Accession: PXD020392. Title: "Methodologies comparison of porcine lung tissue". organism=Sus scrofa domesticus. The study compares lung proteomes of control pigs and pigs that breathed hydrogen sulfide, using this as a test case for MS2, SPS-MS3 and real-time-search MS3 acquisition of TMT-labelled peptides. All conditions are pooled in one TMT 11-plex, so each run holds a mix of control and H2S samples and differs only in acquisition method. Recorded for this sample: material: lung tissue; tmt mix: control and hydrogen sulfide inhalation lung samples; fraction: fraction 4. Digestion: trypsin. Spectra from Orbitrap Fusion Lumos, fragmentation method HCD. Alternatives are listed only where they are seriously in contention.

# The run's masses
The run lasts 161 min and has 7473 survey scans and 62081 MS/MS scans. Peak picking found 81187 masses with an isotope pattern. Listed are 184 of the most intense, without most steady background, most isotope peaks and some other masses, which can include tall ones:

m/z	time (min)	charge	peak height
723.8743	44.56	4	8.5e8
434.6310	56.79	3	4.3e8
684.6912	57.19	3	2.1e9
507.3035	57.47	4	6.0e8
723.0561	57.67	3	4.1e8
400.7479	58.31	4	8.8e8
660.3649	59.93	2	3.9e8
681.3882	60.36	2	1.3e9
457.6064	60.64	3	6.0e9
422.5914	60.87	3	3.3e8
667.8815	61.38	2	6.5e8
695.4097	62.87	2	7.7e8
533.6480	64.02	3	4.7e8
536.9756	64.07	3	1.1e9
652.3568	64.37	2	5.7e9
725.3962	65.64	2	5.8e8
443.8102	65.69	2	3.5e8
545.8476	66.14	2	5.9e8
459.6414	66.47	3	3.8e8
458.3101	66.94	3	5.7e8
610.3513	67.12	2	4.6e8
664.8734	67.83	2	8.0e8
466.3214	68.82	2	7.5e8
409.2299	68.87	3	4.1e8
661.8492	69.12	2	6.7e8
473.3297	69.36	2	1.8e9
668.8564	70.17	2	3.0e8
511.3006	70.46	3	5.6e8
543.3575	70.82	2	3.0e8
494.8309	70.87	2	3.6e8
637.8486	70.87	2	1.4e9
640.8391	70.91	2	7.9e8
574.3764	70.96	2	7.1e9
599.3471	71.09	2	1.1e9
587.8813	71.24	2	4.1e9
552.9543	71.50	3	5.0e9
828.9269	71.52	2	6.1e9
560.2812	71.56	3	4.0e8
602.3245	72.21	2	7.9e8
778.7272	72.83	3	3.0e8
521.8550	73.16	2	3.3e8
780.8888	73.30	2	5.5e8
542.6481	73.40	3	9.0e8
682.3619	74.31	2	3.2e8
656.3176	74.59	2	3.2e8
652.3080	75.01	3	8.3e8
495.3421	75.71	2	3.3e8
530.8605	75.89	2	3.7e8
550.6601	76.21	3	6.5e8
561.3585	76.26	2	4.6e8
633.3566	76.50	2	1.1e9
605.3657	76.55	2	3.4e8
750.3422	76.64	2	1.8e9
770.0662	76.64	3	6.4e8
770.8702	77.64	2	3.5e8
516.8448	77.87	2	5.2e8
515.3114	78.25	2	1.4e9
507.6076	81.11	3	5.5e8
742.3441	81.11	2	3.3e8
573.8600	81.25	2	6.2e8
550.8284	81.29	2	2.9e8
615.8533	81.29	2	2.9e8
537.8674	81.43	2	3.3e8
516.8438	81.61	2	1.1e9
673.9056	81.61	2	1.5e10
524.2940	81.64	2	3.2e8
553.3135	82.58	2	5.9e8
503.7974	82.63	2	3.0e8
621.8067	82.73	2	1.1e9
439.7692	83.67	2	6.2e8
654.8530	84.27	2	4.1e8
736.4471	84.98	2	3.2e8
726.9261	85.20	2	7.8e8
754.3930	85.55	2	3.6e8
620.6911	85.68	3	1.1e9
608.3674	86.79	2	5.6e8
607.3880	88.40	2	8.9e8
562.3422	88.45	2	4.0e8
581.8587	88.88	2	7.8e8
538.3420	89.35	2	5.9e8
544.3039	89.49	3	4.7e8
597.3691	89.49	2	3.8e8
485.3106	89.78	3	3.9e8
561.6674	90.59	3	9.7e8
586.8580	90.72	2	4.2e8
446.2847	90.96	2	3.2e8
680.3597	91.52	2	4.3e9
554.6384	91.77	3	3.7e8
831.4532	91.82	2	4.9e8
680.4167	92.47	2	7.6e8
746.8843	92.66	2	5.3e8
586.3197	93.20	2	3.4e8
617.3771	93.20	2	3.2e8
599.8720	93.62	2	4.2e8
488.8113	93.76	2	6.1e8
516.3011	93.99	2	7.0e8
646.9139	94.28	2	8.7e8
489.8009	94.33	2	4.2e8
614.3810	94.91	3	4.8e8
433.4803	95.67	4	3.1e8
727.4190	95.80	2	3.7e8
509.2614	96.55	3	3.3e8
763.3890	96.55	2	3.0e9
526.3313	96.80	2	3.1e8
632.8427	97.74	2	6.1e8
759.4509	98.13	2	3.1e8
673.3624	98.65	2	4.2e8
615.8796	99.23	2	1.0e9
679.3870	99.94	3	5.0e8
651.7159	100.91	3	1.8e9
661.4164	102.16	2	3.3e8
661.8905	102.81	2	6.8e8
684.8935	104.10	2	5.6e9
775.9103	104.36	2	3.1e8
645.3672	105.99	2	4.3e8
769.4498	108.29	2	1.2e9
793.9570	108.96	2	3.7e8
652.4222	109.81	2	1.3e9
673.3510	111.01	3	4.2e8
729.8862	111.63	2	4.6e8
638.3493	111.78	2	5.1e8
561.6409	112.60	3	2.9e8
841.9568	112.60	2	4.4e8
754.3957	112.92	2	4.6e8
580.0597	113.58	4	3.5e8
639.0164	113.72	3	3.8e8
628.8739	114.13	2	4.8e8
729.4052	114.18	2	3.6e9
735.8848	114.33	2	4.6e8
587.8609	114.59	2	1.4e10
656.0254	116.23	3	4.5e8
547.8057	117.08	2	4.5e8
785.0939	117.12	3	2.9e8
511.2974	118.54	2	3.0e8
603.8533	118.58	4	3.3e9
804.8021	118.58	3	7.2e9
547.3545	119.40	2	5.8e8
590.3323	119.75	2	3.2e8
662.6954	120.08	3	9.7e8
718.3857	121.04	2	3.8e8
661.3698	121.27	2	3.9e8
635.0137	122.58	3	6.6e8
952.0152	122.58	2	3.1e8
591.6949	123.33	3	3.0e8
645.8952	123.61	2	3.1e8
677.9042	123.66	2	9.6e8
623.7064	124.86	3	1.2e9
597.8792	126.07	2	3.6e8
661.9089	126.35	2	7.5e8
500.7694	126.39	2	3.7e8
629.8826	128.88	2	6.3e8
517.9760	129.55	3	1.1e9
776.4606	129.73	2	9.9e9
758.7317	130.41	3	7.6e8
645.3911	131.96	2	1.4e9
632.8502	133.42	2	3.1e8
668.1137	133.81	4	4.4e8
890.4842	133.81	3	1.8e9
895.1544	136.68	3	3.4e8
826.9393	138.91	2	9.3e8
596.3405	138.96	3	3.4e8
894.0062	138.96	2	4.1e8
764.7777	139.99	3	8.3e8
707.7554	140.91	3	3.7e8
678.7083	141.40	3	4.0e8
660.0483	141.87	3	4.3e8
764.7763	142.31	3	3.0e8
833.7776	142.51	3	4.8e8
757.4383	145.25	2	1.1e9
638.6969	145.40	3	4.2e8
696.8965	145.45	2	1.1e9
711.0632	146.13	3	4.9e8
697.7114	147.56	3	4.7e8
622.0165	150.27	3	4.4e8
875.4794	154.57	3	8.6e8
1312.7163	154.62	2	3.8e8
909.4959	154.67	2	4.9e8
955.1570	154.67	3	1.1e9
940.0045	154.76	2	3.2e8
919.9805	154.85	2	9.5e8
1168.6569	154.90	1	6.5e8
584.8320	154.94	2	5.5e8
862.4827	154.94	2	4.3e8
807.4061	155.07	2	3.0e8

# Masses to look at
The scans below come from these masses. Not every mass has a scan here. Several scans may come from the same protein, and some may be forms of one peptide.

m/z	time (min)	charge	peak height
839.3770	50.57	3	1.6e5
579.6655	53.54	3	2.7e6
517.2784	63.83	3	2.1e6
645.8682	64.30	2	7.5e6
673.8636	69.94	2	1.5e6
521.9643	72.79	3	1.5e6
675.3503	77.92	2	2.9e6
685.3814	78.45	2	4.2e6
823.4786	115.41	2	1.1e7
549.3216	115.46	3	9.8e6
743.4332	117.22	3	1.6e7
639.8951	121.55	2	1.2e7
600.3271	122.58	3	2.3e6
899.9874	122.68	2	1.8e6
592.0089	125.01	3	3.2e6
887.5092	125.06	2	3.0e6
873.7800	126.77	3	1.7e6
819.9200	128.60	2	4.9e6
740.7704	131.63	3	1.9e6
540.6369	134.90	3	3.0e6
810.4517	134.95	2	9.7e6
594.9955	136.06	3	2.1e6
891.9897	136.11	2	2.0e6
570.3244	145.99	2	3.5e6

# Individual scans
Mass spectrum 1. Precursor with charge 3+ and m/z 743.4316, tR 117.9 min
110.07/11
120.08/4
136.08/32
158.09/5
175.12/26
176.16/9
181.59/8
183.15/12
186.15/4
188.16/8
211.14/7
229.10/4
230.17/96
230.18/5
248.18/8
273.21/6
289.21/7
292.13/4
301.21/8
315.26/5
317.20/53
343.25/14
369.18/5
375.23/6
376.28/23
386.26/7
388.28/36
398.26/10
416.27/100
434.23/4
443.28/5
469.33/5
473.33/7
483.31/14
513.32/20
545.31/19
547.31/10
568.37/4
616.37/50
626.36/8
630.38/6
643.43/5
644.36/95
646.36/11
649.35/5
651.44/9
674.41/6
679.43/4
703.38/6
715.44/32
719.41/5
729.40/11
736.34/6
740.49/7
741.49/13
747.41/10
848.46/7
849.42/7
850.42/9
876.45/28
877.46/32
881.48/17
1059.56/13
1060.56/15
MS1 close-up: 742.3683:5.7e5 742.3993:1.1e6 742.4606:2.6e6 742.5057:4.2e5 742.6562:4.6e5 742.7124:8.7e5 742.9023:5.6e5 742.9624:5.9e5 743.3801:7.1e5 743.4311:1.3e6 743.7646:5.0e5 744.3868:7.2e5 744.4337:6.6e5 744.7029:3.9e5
Leading candidate: (+229.16)-AFGSGIDIK(+229.16)PGTPPISGR (90%)
Annotated peaks: 230.17 = tag ion, 877.46 = b7, 175.12 = y1, 881.48 = y9, 626.36 = y6, 301.21 = b1, 273.21 = a1, 674.41 = b9 2+, 158.09 = y1-NH3, 649.35 = b5, 120.08 = Imm-F
Probable second peptide in the scan: (+229.16)-LSDTTEYQPILSSYSHR, charge 3, m/z 742.71; its peaks: 545.31 = b3, 646.36 = b4, 736.34 = y6, 747.41 = b5, 849.42 = y7, 876.45 = b6, 1059.56 = y9

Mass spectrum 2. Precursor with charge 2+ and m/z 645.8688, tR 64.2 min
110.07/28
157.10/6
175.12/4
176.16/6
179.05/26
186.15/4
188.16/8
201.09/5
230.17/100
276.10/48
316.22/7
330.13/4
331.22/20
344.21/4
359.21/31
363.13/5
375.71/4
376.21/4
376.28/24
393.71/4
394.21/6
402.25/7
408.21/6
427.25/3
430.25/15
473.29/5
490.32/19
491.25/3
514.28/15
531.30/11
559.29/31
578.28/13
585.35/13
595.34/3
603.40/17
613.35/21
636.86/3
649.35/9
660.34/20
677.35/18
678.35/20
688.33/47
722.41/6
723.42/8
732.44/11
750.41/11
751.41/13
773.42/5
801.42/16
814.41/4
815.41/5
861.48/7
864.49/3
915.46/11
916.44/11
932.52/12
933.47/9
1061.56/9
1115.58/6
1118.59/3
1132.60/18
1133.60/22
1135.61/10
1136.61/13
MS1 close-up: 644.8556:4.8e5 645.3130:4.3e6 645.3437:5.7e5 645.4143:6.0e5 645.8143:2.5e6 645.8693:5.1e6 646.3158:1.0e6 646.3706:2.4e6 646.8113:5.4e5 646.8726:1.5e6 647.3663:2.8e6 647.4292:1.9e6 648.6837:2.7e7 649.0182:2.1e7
Leading candidate: (+229.16)-EAEELNK(+229.16) (50%); (+229.16)-EAEEINK(+229.16) (50%)
I/L variants: identical fragment masses.
Annotated peaks for the first candidate: 230.17 = tag ion, 688.33 = b4, 359.21 = b1, 559.29 = b3, 376.28 = y1, 331.22 = a1, 660.34 = a4, 490.32 = y2, 603.40 = y3, 801.42 = b5, 430.25 = b2, 932.52 = y6, 531.30 = a3, 915.46 = b6, 732.44 = y4, 402.25 = a2, 861.48 = y5, 473.29 = y2-NH3, 773.42 = a5, 330.13 = int(AEE), 636.86 = precursor-H2O 2+

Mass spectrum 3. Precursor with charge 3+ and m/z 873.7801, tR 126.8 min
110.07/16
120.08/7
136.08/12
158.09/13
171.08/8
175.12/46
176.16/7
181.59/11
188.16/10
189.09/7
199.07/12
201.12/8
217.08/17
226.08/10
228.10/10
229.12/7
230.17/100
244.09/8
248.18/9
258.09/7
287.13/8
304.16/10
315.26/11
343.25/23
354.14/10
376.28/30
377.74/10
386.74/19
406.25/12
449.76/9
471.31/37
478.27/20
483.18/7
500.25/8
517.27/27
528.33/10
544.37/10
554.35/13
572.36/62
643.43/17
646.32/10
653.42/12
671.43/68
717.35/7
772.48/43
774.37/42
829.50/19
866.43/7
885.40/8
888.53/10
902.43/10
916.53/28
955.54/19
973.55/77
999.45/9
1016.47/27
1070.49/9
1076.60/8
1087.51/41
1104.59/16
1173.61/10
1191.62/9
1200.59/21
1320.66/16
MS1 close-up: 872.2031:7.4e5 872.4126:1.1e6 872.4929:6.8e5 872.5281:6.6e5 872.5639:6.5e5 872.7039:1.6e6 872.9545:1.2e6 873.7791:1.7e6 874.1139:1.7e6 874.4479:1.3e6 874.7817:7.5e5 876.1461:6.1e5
Leading candidate: (+229.16)-LQTVTGSGMSEVIANQGAENVER (99%)
Annotated peaks: 230.17 = tag ion, 973.55 = b8, 671.43 = b4, 572.36 = b3, 175.12 = y1, 772.48 = b5, 774.37 = y7, 1087.51 = y10, 471.31 = b2, 916.53 = b7, 1016.47 = y9, 517.27 = y4, 343.25 = b1, 1200.59 = y11, 955.54 = b8-H2O, 829.50 = b6, 217.08 = int(SE), 643.43 = a4, 1104.59 = b9, 1320.66 = b11, 158.09 = y1-NH3, 554.35 = b3-H2O, 199.07 = int(SE-H2O), 653.42 = b4-H2O, 315.26 = a1, 888.53 = a7, 544.37 = a3, 646.32 = y5, 304.16 = y2, 902.43 = y8, 1173.61 = b10-H2O, 226.08 = int(EN-H2O), 1191.62 = b10, 1070.49 = y10-NH3, 999.45 = y9-NH3, 885.40 = y8-NH3, 244.09 = int(EN), 287.13 = y2-NH3, 201.12 = int(TV), 500.25 = y4-NH3, 1076.60 = a9, 717.35 = y6, 189.09 = int(SE-CO), 229.12 = int(EV)

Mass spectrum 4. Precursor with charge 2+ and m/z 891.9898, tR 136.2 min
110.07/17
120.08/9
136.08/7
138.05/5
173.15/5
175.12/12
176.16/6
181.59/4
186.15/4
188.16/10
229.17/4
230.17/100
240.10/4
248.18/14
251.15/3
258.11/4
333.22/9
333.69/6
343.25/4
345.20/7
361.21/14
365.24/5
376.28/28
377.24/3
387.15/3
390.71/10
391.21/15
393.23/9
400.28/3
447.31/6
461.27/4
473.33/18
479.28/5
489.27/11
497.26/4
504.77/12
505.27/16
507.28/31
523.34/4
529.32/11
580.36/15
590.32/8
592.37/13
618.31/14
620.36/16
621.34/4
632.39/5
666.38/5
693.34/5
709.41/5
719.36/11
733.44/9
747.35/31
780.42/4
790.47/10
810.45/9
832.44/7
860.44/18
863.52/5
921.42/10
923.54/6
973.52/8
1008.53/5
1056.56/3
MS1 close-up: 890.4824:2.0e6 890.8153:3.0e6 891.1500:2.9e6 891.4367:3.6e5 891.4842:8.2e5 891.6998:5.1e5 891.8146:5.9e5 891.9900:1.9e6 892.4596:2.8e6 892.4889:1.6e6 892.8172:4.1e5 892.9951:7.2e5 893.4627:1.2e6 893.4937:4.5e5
Leading candidate: (+229.16)-MQEELLTEGFK(+229.16) (99%)
Annotated peaks: 230.17 = tag ion, 747.35 = b4, 376.28 = y1, 860.44 = b5, 580.36 = y3, 361.21 = b1, 618.31 = b3, 719.36 = a4, 489.27 = b2, 810.45 = y5, 333.22 = a1, 120.08 = Imm-F, 973.52 = b6, 590.32 = a3, 832.44 = a5, 923.54 = y6, 709.41 = y4, 523.34 = y2, 461.27 = a2, 1056.56 = b7-H2O, 387.15 = int(QEE)
Probable second peptide in the scan: (+229.16)-LGEHNIDVLEGNEQFINAAK(+229.16), charge 3, m/z 890.48; its peaks: 400.28 = b2, 447.31 = y2, 529.32 = b3, 632.39 = y4, 666.38 = b4, 780.42 = b5, 1008.53 = b7

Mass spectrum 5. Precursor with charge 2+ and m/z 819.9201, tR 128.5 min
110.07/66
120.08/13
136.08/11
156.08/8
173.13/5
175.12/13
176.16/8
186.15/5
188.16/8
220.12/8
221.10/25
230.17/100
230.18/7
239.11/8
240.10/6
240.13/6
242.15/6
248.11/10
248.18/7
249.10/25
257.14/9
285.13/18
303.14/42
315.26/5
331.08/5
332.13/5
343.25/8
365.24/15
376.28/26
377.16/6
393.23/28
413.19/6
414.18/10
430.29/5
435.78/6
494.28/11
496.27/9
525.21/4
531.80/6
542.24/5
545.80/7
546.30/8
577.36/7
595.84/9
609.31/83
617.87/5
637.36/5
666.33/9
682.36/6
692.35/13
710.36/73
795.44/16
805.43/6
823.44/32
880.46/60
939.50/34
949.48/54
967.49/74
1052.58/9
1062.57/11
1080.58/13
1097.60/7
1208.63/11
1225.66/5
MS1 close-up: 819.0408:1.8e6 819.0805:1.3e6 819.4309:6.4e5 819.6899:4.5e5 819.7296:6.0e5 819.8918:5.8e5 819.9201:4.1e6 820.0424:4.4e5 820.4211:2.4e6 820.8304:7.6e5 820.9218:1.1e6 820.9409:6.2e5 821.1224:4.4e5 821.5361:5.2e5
Leading candidate: (+229.16)-YTDTLGSIQQHF (99%)
Annotated peaks: 230.17 = tag ion, 609.31 = b3, 967.49 = b7, 710.36 = b4, 110.07 = Imm-H, 880.46 = b6, 949.48 = b7-H2O, 303.14 = y2, 939.50 = a7, 823.44 = b5, 393.23 = b1, 285.13 = y2-H2O, 795.44 = a5, 365.24 = a1, 692.35 = b4-H2O, 1080.58 = b8, 120.08 = Imm-F, 1062.57 = b8-H2O, 136.08 = Imm-Y, 494.28 = b2, 1208.63 = b9, 414.18 = y3-NH3, 1052.58 = a8, 682.36 = a4, 805.43 = b5-H2O, 413.19 = y3-H2O, 242.15 = int(IQ), 542.24 = y4-NH3

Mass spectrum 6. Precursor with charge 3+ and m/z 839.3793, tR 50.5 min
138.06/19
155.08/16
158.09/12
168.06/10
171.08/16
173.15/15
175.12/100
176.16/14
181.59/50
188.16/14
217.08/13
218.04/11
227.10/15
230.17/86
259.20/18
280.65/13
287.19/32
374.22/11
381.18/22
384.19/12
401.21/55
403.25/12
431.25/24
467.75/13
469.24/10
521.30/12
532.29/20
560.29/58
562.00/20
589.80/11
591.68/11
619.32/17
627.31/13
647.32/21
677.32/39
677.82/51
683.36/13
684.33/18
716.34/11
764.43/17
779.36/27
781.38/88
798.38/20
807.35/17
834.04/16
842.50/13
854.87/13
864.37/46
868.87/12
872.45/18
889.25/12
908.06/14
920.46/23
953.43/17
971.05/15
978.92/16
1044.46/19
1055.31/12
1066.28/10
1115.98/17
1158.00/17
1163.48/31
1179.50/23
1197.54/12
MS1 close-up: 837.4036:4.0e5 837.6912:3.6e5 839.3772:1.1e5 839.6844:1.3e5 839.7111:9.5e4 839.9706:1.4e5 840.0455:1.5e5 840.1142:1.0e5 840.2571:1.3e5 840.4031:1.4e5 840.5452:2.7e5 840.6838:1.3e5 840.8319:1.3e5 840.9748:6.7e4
Leading candidate: (+229.16)-GSGESC(+57.02)GPSDSEAERPGPEPER (99%)
Annotated peaks: 175.12 = y1, 781.38 = y7, 230.17 = tag ion, 560.29 = b4, 401.21 = y3, 677.82 = y12 2+ 13C, 864.37 = b7, 677.32 = y12 2+, 287.19 = b1, 1163.48 = b10, 779.36 = a6, 431.25 = b3, 920.46 = y8-NH3, 381.18 = int(PGPE), 647.32 = b5, 532.29 = a4, 684.33 = y6, 259.20 = a1, 807.35 = b6, 619.32 = a5, 155.08 = int(GP), 978.92 = y18 2+, 227.10 = int(PE), 217.08 = int(ES), 627.31 = y5, 384.19 = y3-NH3, 403.25 = a3, 158.09 = y1-NH3, 374.22 = b2, 469.24 = y8 2+

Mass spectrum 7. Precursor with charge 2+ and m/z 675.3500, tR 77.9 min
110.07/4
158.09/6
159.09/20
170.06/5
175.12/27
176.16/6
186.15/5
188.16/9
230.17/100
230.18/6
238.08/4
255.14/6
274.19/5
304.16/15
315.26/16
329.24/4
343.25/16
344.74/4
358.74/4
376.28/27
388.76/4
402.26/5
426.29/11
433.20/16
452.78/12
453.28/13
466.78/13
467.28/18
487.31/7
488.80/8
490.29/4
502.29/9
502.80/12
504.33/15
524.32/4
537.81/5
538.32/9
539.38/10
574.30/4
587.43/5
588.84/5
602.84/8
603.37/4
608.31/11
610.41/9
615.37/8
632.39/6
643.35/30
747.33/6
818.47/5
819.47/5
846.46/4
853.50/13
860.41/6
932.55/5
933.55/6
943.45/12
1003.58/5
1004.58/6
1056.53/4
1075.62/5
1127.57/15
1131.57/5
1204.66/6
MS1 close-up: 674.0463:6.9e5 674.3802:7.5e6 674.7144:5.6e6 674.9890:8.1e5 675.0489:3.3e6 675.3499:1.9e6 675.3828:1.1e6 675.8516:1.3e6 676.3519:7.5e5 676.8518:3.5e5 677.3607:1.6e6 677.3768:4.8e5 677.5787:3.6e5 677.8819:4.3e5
Leading candidate: (+229.16)-LM(+15.99)LAQDEER (99%)
Annotated peaks: 230.17 = tag ion, 643.35 = precursor-CH4SO 2+, 175.12 = y1, 433.20 = y3, 315.26 = a1, 343.25 = b1, 304.16 = y2, 853.50 = b6-CH4SO, 943.45 = y8-CH4SO, 426.29 = b2-CH4SO, 539.38 = b3-CH4SO, 610.41 = b4-CH4SO, 158.09 = y1-NH3, 747.33 = y6, 860.41 = y7, 490.29 = b2, 603.37 = b3
Probable second peptide in the scan: (+229.16)-K(+229.16)ESEAAEWQQK(+229.16), charge 3, m/z 674.38; its peaks: 376.28 = y1, 504.33 = y2, 632.39 = y3, 818.47 = y4, 932.55 = b4, 1003.58 = b5

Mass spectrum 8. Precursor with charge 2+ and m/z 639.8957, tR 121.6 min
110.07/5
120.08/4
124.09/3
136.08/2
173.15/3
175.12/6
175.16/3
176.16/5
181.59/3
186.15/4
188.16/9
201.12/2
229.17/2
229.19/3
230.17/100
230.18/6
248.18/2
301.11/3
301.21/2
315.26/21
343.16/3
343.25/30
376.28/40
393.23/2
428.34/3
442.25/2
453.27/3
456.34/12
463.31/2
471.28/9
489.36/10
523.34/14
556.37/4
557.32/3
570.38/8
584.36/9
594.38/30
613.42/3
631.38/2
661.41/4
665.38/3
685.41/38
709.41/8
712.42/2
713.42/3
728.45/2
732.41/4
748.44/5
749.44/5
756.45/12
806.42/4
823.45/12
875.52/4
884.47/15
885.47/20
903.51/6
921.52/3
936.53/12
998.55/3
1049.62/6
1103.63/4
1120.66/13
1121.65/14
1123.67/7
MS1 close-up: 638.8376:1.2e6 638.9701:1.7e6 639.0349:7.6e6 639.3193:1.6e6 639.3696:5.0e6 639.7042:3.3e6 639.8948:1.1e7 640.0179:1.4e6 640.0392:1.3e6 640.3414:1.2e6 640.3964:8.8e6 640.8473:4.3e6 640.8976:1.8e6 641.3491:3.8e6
Leading candidate: (+229.16)-LLNDAFK(+229.16) (99%)
Annotated peaks: 230.17 = tag ion, 376.28 = y1, 685.41 = b4, 343.25 = b1, 594.38 = y3, 315.26 = a1, 523.34 = y2, 936.53 = y6, 756.45 = b5, 823.45 = y5, 456.34 = b2, 570.38 = b3, 709.41 = y4, 903.51 = b6, 120.08 = Imm-F, 875.52 = a6, 806.42 = y5-NH3, 428.34 = a2, 301.11 = int(NDA), 343.16 = int(LND), 728.45 = a5, 631.38 = precursor-NH3 2+
Probable second peptide in the scan: (+229.16)-GPSLQGDLAVSGDIK(+229.16), charge 3, m/z 639.04; its peaks: 471.28 = b3, 489.36 = y2, 584.36 = b4, 661.41 = y4, 712.42 = b5, 748.44 = y5, 884.47 = b7

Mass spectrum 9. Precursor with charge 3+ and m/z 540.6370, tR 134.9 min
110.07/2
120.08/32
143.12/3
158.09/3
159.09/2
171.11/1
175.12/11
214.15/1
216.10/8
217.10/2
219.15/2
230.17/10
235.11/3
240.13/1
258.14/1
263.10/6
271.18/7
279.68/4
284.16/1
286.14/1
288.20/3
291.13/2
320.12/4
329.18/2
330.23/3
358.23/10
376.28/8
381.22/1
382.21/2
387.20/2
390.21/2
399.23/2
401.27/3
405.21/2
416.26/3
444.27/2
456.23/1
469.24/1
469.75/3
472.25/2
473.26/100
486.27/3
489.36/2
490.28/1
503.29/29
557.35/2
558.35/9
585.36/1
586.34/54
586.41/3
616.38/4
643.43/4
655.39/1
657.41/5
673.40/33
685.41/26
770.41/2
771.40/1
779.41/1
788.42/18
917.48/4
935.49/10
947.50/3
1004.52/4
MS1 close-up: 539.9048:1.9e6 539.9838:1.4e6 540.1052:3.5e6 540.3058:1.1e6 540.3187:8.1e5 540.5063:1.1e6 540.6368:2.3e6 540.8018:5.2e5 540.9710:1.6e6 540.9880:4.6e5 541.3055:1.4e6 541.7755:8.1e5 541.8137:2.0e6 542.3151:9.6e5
Leading candidate: (+229.16)-QDIVFDGISQIR (99%)
Annotated peaks: 473.26 = b2, 586.34 = b3, 673.40 = y6, 120.08 = Imm-F, 503.29 = y4, 685.41 = b4, 788.42 = y7, 175.12 = y1, 935.49 = y8, 230.17 = tag ion, 358.23 = b1, 558.35 = a3, 216.10 = int(SQ), 271.18 = y2-NH3, 263.10 = int(FD), 657.41 = a4, 320.12 = int(FDG), 917.48 = y8-H2O, 616.38 = y5, 1004.52 = b7, 947.50 = b6, 158.09 = y1-NH3, 288.20 = y2, 486.27 = y4-NH3, 235.11 = int(FD-CO), 416.26 = y3, 143.12 = int(GI-CO), 330.23 = a1, 770.41 = y7-H2O, 329.18 = int(ISQ), 399.23 = y3-NH3, 286.14 = int(DGI), 258.14 = int(GIS), 240.13 = int(GIS-H2O), 771.40 = y7-NH3, 171.11 = int(GI), 456.23 = b2-NH3, 655.39 = y6-H2O

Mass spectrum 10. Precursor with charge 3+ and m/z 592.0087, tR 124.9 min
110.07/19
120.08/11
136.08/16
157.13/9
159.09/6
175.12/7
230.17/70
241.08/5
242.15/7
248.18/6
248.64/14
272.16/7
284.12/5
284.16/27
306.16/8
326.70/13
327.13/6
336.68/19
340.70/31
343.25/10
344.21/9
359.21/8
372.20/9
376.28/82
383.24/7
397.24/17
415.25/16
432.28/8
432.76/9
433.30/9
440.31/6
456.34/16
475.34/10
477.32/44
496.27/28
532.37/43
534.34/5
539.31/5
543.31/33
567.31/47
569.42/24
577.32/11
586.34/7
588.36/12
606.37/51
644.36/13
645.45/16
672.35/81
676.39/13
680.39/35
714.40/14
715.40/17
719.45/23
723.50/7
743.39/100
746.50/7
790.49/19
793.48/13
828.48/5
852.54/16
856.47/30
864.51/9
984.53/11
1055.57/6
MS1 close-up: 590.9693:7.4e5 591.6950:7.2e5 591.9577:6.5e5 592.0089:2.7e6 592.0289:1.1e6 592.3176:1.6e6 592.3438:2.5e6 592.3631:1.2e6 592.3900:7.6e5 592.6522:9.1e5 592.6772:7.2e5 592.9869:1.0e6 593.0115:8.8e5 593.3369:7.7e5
Leading candidate: (+229.16)-NAQEALQAIETK(+229.16) (99%)
Annotated peaks: 743.39 = b5, 376.28 = y1, 672.35 = b4, 230.17 = tag ion, 606.37 = y3, 477.32 = y2, 680.39 = y10 2+, 543.31 = b3, 856.47 = b6, 719.45 = y4, 790.49 = y5, 715.40 = a5, 397.24 = b2-H2O, 415.25 = b2, 644.36 = a4, 588.36 = y3-H2O, 984.53 = b7, 344.21 = b1, 586.34 = precursor-NH3 3+, 242.15 = int(LQ), 1055.57 = b8, 828.48 = a6

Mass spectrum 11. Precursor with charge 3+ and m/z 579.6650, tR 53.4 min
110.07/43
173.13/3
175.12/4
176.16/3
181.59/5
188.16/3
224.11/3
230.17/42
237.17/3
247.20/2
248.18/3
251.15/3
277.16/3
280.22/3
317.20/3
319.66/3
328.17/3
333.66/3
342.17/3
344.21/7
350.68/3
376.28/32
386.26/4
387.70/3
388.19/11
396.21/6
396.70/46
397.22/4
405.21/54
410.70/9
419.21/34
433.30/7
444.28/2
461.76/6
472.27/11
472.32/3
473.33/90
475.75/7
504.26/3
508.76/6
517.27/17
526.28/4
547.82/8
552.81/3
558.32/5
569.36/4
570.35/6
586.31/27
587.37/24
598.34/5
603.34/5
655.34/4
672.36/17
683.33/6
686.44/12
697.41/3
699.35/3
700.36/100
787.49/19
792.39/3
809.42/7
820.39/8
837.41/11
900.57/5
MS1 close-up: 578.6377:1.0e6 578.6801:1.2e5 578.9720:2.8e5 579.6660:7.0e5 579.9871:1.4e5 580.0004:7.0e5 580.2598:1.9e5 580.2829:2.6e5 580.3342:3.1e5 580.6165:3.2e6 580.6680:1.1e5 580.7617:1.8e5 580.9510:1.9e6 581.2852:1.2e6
Leading candidate: (+229.16)-NQNNHLTVNPK(+229.16) (99%)
Annotated peaks: 700.36 = b4, 473.33 = y2, 110.07 = Imm-H, 230.17 = tag ion, 419.21 = b5 2+, 376.28 = y1, 586.31 = b3, 587.37 = y3, 787.49 = y5, 517.27 = b7-H2O 2+, 672.36 = a4, 686.44 = y4, 837.41 = b5, 472.27 = b2, 410.70 = b5-NH3 2+, 820.39 = b5-NH3, 475.75 = b6 2+, 809.42 = a5, 344.21 = b1, 683.33 = b4-NH3, 570.35 = y3-NH3, 558.32 = a3, 900.57 = y6, 526.28 = b7 2+, 569.36 = y3-H2O, 237.17 = y2 2+, 251.15 = int(HL), 444.28 = a2

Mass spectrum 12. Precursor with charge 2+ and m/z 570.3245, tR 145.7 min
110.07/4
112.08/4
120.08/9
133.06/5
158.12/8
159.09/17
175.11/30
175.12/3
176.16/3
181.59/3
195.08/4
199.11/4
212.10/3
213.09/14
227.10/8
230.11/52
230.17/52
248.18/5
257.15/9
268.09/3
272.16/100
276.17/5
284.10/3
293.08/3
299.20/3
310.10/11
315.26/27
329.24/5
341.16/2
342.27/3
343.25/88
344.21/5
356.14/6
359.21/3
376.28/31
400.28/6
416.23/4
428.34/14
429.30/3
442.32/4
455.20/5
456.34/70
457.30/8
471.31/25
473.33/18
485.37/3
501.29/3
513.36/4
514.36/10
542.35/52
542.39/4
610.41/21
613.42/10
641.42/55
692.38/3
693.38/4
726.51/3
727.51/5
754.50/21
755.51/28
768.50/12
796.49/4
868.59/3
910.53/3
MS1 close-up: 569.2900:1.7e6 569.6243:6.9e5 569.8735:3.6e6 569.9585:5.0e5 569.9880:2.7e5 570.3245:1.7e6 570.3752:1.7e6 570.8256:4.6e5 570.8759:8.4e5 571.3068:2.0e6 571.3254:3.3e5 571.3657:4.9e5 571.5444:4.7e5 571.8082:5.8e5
Leading candidate: (+229.16)-LIPGWNPN (98%)
Annotated peaks: 343.25 = b1, 456.34 = b2, 230.11 = y2, 230.17 = tag ion, 315.26 = a1, 610.41 = b4, 159.09 = Imm-W, 213.09 = y2-NH3, 428.34 = a2, 768.50 = a5, 133.06 = y1, 455.20 = int(PGWN), 796.49 = b5, 910.53 = b6, 212.10 = y2-H2O, 341.16 = int(PGW)

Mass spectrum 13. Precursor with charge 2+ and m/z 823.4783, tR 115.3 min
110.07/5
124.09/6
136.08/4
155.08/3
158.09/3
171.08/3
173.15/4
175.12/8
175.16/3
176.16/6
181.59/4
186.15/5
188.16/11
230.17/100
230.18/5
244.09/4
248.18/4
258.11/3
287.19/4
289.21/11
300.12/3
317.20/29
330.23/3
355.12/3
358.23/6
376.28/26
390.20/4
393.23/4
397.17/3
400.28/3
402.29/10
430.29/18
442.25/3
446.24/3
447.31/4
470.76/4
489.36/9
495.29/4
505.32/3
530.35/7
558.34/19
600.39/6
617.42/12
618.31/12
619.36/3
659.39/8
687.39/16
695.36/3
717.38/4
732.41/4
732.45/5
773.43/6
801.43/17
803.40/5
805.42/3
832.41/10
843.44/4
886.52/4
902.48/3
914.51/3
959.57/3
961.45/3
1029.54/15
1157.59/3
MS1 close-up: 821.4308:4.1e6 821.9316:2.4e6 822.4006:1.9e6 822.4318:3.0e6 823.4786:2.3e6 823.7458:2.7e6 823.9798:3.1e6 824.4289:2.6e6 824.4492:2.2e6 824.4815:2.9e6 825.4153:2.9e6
Leading candidate: (+229.16)-SLQENIDQLK(+229.16) (99%)
Annotated peaks: 230.17 = tag ion, 317.20 = b1, 376.28 = y1, 558.34 = b3, 430.29 = b2, 801.43 = b5, 687.39 = b4, 1029.54 = b7, 617.42 = y3, 289.21 = a1, 402.29 = a2, 489.36 = y2, 659.39 = a4, 530.35 = a3, 600.39 = y3-NH3, 773.43 = a5, 732.45 = y4, 244.09 = int(EN), 886.52 = a6, 959.57 = y6, 914.51 = b6, 258.11 = int(QE), 1157.59 = b8

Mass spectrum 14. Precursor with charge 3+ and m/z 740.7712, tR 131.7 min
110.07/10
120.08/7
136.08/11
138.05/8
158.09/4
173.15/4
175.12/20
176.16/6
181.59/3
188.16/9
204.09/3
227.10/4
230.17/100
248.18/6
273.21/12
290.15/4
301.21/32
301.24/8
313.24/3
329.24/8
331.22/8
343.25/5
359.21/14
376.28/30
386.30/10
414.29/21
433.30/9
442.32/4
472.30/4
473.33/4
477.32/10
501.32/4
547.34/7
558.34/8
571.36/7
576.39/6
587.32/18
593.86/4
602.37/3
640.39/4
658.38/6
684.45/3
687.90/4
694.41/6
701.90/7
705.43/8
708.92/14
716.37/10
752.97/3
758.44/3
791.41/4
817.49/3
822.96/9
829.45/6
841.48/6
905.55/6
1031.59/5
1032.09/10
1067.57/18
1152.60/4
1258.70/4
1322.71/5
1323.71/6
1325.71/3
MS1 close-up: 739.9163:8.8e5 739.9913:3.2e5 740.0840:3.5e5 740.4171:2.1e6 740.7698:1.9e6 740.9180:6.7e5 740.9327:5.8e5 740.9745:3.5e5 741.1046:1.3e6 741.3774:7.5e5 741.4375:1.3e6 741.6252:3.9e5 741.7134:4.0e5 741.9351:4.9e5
Leading candidate: (+229.16)-EIDELK(+229.16)ESIEVTK(+229.16) (99%)
Annotated peaks: 230.17 = tag ion, 376.28 = y1, 587.32 = b3, 359.21 = b1, 716.37 = b4, 477.32 = y2, 822.96 = b10 2+, 331.22 = a1, 705.43 = y4, 701.90 = b8 2+, 658.38 = b7 2+, 576.39 = y3, 905.55 = y6, 829.45 = b5, 593.86 = b6 2+, 472.30 = b2, 758.44 = b9 2+, 817.49 = y10 2+, 752.97 = y9 2+
Probable second peptide in the scan: (+229.16)-ALPEFFNGK(+229.16), charge 2, m/z 740.93; its peaks: 414.29 = b2, 433.30 = y2, 547.34 = y3, 640.39 = b4, 694.41 = y4, 841.48 = y5, 1067.57 = y7

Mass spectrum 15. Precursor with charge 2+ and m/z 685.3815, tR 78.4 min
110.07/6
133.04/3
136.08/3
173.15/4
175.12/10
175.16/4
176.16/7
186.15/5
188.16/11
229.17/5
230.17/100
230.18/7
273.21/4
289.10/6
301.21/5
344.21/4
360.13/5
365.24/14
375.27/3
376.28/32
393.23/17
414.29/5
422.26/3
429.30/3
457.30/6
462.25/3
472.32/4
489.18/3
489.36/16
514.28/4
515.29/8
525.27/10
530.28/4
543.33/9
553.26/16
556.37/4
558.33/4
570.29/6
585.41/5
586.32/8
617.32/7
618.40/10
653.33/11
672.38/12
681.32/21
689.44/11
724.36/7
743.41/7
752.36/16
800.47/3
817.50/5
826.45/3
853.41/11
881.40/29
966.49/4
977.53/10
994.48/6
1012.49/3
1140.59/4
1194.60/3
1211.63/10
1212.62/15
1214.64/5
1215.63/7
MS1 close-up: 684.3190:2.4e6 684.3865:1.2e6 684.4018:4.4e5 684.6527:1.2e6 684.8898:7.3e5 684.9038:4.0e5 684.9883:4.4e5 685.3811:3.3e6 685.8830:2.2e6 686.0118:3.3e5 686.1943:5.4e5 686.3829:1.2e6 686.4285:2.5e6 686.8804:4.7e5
Leading candidate: (+229.16)-YC(+57.02)QAELK(+229.16) (99%)
Annotated peaks: 230.17 = tag ion, 376.28 = y1, 881.40 = b5, 681.32 = b3, 393.23 = b1, 752.36 = b4, 489.36 = y2, 553.26 = b2, 365.24 = a1, 653.33 = a3, 689.44 = y4, 853.41 = a5, 618.40 = y3, 977.53 = y6, 525.27 = a2, 724.36 = a4, 994.48 = b6, 817.50 = y5, 360.13 = int(C(+57.02)QA), 966.49 = a6, 136.08 = Imm-Y, 489.18 = int(C(+57.02)QAE), 133.04 = Imm-C(cam), 800.47 = y5-NH3

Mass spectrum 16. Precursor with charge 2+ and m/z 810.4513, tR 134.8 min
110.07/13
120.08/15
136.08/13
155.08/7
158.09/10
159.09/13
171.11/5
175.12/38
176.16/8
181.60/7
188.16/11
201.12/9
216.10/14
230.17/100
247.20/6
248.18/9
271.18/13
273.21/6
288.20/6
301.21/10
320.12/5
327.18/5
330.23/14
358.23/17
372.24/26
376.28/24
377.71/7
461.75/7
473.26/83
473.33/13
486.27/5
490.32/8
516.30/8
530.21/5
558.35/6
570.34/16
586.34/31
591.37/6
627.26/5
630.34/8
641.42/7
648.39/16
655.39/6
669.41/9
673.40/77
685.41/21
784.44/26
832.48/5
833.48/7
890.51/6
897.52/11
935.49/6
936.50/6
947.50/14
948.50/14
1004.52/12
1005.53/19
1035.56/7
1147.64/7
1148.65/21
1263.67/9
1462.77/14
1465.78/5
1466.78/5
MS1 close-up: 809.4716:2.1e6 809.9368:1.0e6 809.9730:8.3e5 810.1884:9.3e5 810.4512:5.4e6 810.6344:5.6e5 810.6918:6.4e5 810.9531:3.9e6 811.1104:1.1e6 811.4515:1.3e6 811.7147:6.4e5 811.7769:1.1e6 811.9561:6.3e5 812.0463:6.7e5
The same neutral mass as scan 9, at another charge and at about the same time. Shared peaks include scan 9's b3, b4, b6, b7, y1, y2, y6 and y8.
Leading candidate: (+229.16)-QDIVFDGISQIR (99%)
Annotated peaks: 230.17 = tag ion, 473.26 = b2, 673.40 = y6, 175.12 = y1, 586.34 = b3, 685.41 = b4, 358.23 = b1, 120.08 = Imm-F, 216.10 = int(SQ), 948.50 = b6 13C, 947.50 = b6, 330.23 = a1, 271.18 = y2-NH3, 1004.52 = b7, 158.09 = y1-NH3, 201.12 = int(IS), 1147.64 = y10, 558.35 = a3, 936.50 = y8 13C, 655.39 = y6-H2O, 935.49 = y8, 288.20 = y2, 320.12 = int(FDG), 171.11 = int(GI), 486.27 = y4-NH3, 832.48 = b5

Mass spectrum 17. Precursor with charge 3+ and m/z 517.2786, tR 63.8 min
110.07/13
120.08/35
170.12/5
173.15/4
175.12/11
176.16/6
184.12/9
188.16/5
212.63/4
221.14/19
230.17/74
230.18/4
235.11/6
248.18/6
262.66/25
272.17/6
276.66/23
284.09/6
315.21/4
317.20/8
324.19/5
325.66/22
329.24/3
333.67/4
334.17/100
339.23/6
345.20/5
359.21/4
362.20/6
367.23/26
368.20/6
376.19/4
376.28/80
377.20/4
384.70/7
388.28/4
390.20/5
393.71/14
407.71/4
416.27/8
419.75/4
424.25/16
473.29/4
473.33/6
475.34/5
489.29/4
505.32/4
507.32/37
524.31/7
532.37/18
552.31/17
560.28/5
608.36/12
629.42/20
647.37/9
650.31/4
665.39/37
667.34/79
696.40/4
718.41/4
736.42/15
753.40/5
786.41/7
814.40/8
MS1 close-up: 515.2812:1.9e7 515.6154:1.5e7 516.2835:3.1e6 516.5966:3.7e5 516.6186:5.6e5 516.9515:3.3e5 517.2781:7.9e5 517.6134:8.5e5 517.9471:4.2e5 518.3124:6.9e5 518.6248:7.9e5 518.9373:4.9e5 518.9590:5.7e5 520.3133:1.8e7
Leading candidate: (+229.16)-HGQDFAGTMK(+229.16) (99%)
Annotated peaks: 334.17 = b4 2+, 376.28 = y1, 667.34 = b4, 230.17 = tag ion, 665.39 = y4, 507.32 = y2, 120.08 = Imm-F, 367.23 = b1, 276.66 = b3 2+, 325.66 = b4-NH3 2+, 552.31 = b3, 424.25 = b2, 736.42 = y5, 110.07 = Imm-H, 608.36 = y3, 647.37 = y4-H2O, 184.12 = b1 2+, 814.40 = b5, 524.31 = a3, 786.41 = a5, 339.23 = a1, 324.19 = y4-H2O 2+, 718.41 = y5-H2O, 212.63 = b2 2+, 407.71 = b5 2+, 650.31 = b4-NH3

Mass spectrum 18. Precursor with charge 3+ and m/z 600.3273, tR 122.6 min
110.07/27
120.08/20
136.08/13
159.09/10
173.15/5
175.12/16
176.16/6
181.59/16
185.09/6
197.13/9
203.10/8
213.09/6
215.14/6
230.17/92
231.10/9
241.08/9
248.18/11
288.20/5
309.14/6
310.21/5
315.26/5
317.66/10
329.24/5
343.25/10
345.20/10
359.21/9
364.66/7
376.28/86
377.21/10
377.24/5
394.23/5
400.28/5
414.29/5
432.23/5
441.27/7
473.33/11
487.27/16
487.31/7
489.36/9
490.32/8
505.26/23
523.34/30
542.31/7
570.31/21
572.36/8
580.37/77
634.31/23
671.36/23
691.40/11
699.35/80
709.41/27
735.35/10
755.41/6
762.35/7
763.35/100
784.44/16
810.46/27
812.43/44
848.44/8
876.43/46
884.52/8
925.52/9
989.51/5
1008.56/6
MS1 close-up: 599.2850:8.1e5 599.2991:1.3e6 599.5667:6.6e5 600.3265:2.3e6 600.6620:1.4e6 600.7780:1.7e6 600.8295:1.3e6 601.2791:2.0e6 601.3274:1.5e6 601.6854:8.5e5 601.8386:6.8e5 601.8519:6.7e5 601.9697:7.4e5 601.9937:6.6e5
Against scan 4, the neutral mass is about 16.00 Da heavier. The peaks in common include scan 4's y1, y2, y3, y4 and y5. Shifted by that mass: that scan's b1 to 377.21, b2 to 505.26, b3 to 634.31, b4 to 763.35, b5 to 876.43.
Leading candidate: (+229.16)-M(+15.99)QEELLTEGFK(+229.16) (99%)
Annotated peaks: 763.35 = b4, 230.17 = tag ion, 376.28 = y1, 699.35 = b4-CH4SO, 580.37 = y3, 876.43 = b5, 812.43 = b5-CH4SO, 523.34 = y2, 709.41 = y4, 810.46 = y5, 634.31 = b3, 505.26 = b2, 570.31 = b3-CH4SO, 120.08 = Imm-F, 691.40 = y4-H2O, 735.35 = a4, 377.21 = b1, 197.13 = int(LT-H2O), 231.10 = int(TE), 925.52 = b6-CH4SO, 203.10 = int(TE-CO), 848.44 = a5, 441.27 = b2-CH4SO, 215.14 = int(LT), 213.09 = int(TE-H2O), 989.51 = b6

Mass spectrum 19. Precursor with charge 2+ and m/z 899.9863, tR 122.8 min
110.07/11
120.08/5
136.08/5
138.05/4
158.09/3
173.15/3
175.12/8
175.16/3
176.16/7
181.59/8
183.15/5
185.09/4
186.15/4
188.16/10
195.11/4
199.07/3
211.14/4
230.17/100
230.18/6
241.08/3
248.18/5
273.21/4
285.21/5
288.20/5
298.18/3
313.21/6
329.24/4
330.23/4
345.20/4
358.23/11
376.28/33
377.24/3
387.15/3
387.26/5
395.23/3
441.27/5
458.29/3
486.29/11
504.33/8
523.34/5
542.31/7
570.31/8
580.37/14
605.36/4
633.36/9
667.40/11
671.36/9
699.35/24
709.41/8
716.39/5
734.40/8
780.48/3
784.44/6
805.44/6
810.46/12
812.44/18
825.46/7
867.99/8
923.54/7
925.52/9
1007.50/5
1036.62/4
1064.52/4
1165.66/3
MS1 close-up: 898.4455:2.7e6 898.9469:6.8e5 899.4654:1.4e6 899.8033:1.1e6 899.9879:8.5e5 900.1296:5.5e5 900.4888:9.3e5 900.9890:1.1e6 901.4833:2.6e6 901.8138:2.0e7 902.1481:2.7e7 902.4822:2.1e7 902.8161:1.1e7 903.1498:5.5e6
The same neutral mass as scan 18, in a different charge state and at about the same time. Shared peaks include scan 18's y1, y2, y3, y4 and y5.
Leading candidate: (+229.16)-M(+15.99)QEELLTEGFK(+229.16) (99%)
Annotated peaks: 230.17 = tag ion, 376.28 = y1, 699.35 = b4-CH4SO, 812.44 = b5-CH4SO, 580.37 = y3, 810.46 = y5, 925.52 = b6-CH4SO, 709.41 = y4, 570.31 = b3-CH4SO, 867.99 = precursor-CH4SO 2+, 923.54 = y6, 441.27 = b2-CH4SO, 120.08 = Imm-F, 523.34 = y2, 1036.62 = y7, 1165.66 = y8

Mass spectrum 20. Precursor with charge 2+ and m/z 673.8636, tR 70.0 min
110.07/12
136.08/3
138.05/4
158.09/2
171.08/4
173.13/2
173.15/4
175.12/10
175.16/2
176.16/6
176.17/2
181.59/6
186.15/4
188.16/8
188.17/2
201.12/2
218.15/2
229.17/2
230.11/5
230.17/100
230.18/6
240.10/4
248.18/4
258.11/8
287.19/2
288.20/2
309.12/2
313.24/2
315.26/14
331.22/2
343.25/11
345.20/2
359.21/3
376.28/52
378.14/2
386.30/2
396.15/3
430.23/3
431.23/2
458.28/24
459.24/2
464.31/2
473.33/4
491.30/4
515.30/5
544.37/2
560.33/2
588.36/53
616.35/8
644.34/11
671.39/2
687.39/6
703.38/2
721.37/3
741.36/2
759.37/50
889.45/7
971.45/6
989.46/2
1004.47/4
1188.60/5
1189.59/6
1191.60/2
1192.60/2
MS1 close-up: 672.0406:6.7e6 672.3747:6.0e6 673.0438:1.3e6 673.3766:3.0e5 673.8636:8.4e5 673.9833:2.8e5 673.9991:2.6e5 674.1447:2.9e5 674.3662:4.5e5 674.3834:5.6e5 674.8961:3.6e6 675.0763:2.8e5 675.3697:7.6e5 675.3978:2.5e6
Leading candidate: (+229.16)-IDGEDPDK(+229.16) (99%)
Annotated peaks: 230.17 = tag ion, 588.36 = y3, 376.28 = y1, 759.37 = b5, 458.28 = b2, 315.26 = a1, 343.25 = b1, 644.34 = b4, 616.35 = a4, 889.45 = y6, 971.45 = b7, 515.30 = b3, 1004.47 = y7, 491.30 = y2, 703.38 = y4, 741.36 = b5-H2O

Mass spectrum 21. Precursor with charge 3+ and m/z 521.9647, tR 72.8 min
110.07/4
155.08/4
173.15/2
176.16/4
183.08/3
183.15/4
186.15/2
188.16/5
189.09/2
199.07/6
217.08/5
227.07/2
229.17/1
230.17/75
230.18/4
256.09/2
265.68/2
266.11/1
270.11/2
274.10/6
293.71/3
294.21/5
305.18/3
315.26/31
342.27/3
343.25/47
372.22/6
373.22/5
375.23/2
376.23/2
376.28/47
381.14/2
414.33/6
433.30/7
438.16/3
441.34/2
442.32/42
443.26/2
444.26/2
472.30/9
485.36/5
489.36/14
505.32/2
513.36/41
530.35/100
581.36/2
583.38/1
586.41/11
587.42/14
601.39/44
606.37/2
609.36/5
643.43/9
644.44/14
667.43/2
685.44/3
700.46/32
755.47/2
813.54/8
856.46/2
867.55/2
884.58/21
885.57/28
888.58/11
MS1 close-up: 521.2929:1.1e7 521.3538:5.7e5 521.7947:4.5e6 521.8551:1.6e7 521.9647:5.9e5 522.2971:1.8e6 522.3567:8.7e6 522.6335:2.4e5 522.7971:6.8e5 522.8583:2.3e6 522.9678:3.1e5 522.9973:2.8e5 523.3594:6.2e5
Leading candidate: (+229.16)-IEHVSYTEK(+229.16) (99%)
Annotated peaks: 230.17 = tag ion, 343.25 = b1, 376.28 = y1, 315.26 = a1, 472.30 = b2, 609.36 = b3, 110.07 = Imm-H, 305.18 = b3 2+, 606.37 = y3, 505.32 = y2, 581.36 = a3, 856.46 = y5

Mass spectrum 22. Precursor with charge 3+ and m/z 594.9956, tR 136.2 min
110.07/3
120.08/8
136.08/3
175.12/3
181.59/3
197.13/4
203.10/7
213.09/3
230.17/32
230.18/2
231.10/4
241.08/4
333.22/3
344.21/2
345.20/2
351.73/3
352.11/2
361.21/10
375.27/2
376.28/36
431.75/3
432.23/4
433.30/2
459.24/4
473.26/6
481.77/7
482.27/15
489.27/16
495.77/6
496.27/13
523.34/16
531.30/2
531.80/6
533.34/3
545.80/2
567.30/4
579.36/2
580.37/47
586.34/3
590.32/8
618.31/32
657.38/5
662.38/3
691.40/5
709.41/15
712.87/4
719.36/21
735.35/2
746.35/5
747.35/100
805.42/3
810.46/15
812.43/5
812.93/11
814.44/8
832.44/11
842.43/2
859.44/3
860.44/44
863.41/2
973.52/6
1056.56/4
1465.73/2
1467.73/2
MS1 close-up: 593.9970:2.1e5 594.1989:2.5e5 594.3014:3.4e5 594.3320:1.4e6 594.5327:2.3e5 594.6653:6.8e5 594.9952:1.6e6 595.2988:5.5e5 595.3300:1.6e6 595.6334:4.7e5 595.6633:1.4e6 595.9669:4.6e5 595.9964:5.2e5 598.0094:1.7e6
The same neutral mass as scan 4, in a different charge state and at about the same time. Shared peaks include that scan's b4, b5, b6, y1, y2, y3, y4 and y5.
Leading candidate: (+229.16)-MQEELLTEGFK(+229.16) (99%)
Annotated peaks: 747.35 = b4, 580.37 = y3, 860.44 = b5, 376.28 = y1, 230.17 = tag ion, 618.31 = b3, 719.36 = a4, 489.27 = b2, 523.34 = y2, 709.41 = y4, 810.46 = y5, 832.44 = a5, 361.21 = b1, 590.32 = a3, 120.08 = Imm-F, 203.10 = int(TE-CO), 973.52 = b6, 691.40 = y4-H2O, 231.10 = int(TE), 1056.56 = b7-H2O, 213.09 = int(TE-H2O), 333.22 = a1, 842.43 = b5-H2O

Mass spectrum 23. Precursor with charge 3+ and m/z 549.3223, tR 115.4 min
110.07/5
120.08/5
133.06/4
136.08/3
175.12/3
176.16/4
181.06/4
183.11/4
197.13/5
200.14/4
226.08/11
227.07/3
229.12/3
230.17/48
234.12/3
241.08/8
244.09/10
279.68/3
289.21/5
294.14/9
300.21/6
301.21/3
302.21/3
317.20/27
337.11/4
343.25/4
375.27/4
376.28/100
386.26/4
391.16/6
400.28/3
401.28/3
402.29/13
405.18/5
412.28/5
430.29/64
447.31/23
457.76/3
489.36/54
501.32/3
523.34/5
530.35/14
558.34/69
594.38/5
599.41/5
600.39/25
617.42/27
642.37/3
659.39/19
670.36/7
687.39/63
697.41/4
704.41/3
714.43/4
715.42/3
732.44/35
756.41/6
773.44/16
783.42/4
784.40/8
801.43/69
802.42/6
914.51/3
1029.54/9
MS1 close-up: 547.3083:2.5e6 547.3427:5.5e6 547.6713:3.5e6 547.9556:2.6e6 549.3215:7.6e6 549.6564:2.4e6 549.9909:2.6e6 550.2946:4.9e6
Same neutral mass as scan 13, in a different charge state and at about the same time. Shared peaks include scan 13's b4, b5, b6, b7, y1, y2, y3 and y4.
Leading candidate: (+229.16)-SLQENIDQLK(+229.16) (99%)
Annotated peaks: 376.28 = y1, 558.34 = b3, 801.43 = b5, 430.29 = b2, 687.39 = b4, 489.36 = y2, 230.17 = tag ion, 732.44 = y4, 317.20 = b1, 617.42 = y3, 600.39 = y3-NH3, 659.39 = a4, 773.44 = a5, 530.35 = a3, 402.29 = a2, 226.08 = int(EN-H2O), 244.09 = int(EN), 1029.54 = b7, 784.40 = b5-NH3, 670.36 = b4-NH3, 412.28 = b2-H2O, 599.41 = y3-H2O, 289.21 = a1, 783.42 = b5-H2O, 714.43 = y4-H2O, 914.51 = b6, 715.42 = y4-NH3, 229.12 = int(ID)

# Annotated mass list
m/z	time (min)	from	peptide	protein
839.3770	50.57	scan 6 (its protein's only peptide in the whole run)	(+229.16)-GSGESC(+57.02)GPSDSEAERPGPEPER	TECPR1 (rests on one peptide)
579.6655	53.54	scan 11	(+229.16)-NQNNHLTVNPK(+229.16)	GBP7
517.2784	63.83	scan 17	(+229.16)-HGQDFAGTMK(+229.16)	VAV1
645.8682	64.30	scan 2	(+229.16)-EAEELNK(+229.16) (I or L uncertain)	GBP7
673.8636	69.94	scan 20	(+229.16)-IDGEDPDK(+229.16)	Stonin-1 (A0A480YXR8)
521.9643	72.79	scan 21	(+229.16)-IEHVSYTEK(+229.16)	Stonin-1 (A0A480YXR8)
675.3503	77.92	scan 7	(+229.16)-LM(+15.99)LAQDEER	XPOT
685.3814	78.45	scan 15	(+229.16)-YC(+57.02)QAELK(+229.16)	GBP7
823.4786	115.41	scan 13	(+229.16)-SLQENIDQLK(+229.16)	GBP7
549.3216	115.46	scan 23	(+229.16)-SLQENIDQLK(+229.16)	GBP7
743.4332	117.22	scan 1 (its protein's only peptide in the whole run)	(+229.16)-AFGSGIDIK(+229.16)PGTPPISGR	PRRC2C (rests on one peptide)
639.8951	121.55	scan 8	(+229.16)-LLNDAFK(+229.16)	GBP7
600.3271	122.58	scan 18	(+229.16)-M(+15.99)QEELLTEGFK(+229.16)	GBP7
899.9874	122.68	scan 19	(+229.16)-M(+15.99)QEELLTEGFK(+229.16)	GBP7
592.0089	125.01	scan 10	(+229.16)-NAQEALQAIETK(+229.16)	XPOT
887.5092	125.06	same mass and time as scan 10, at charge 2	(+229.16)-NAQEALQAIETK(+229.16)	XPOT
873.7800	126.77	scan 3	(+229.16)-LQTVTGSGMSEVIANQGAENVER	XPOT
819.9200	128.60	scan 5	(+229.16)-YTDTLGSIQQHF	VAV1
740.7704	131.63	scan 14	(+229.16)-EIDELK(+229.16)ESIEVTK(+229.16)	GBP7
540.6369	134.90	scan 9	(+229.16)-QDIVFDGISQIR	72 kDa type IV collagenase (A0A480M2Y7)
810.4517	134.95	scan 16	(+229.16)-QDIVFDGISQIR	72 kDa type IV collagenase (A0A480M2Y7)
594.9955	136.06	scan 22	(+229.16)-MQEELLTEGFK(+229.16)	GBP7
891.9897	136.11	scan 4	(+229.16)-MQEELLTEGFK(+229.16)	GBP7
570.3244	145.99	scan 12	(+229.16)-LIPGWNPN	GBP7

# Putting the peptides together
- Scans 2, 4, 8, 11, 12, 13, 14, 15, 18, 19, 22 and 23: 8 peptides of Guanylate binding protein 7 (GBP7, A0A0B8S081). These scans cover residues 16-26, 206-213, 405-411, 522-531, 555-565, 567-586 and 621-627 of its 633 residues.
- Scans 3, 7 and 10: 3 peptides of Exportin-T (XPOT, A0A8D1ZWI4). These scans cover residues 371-382, 689-697 and 856-878 of its 1016 residues.
- Scans 5 and 17: 2 peptides of Proto-oncogene vav (VAV1, A0A286ZQX2). These scans cover residues 209-220 and 567-576 of its 845 residues.
- Scans 20 and 21: 2 peptides of Stonin-1 (A0A480YXR8). These scans cover residues 347-355 and 720-727 of its 734 residues.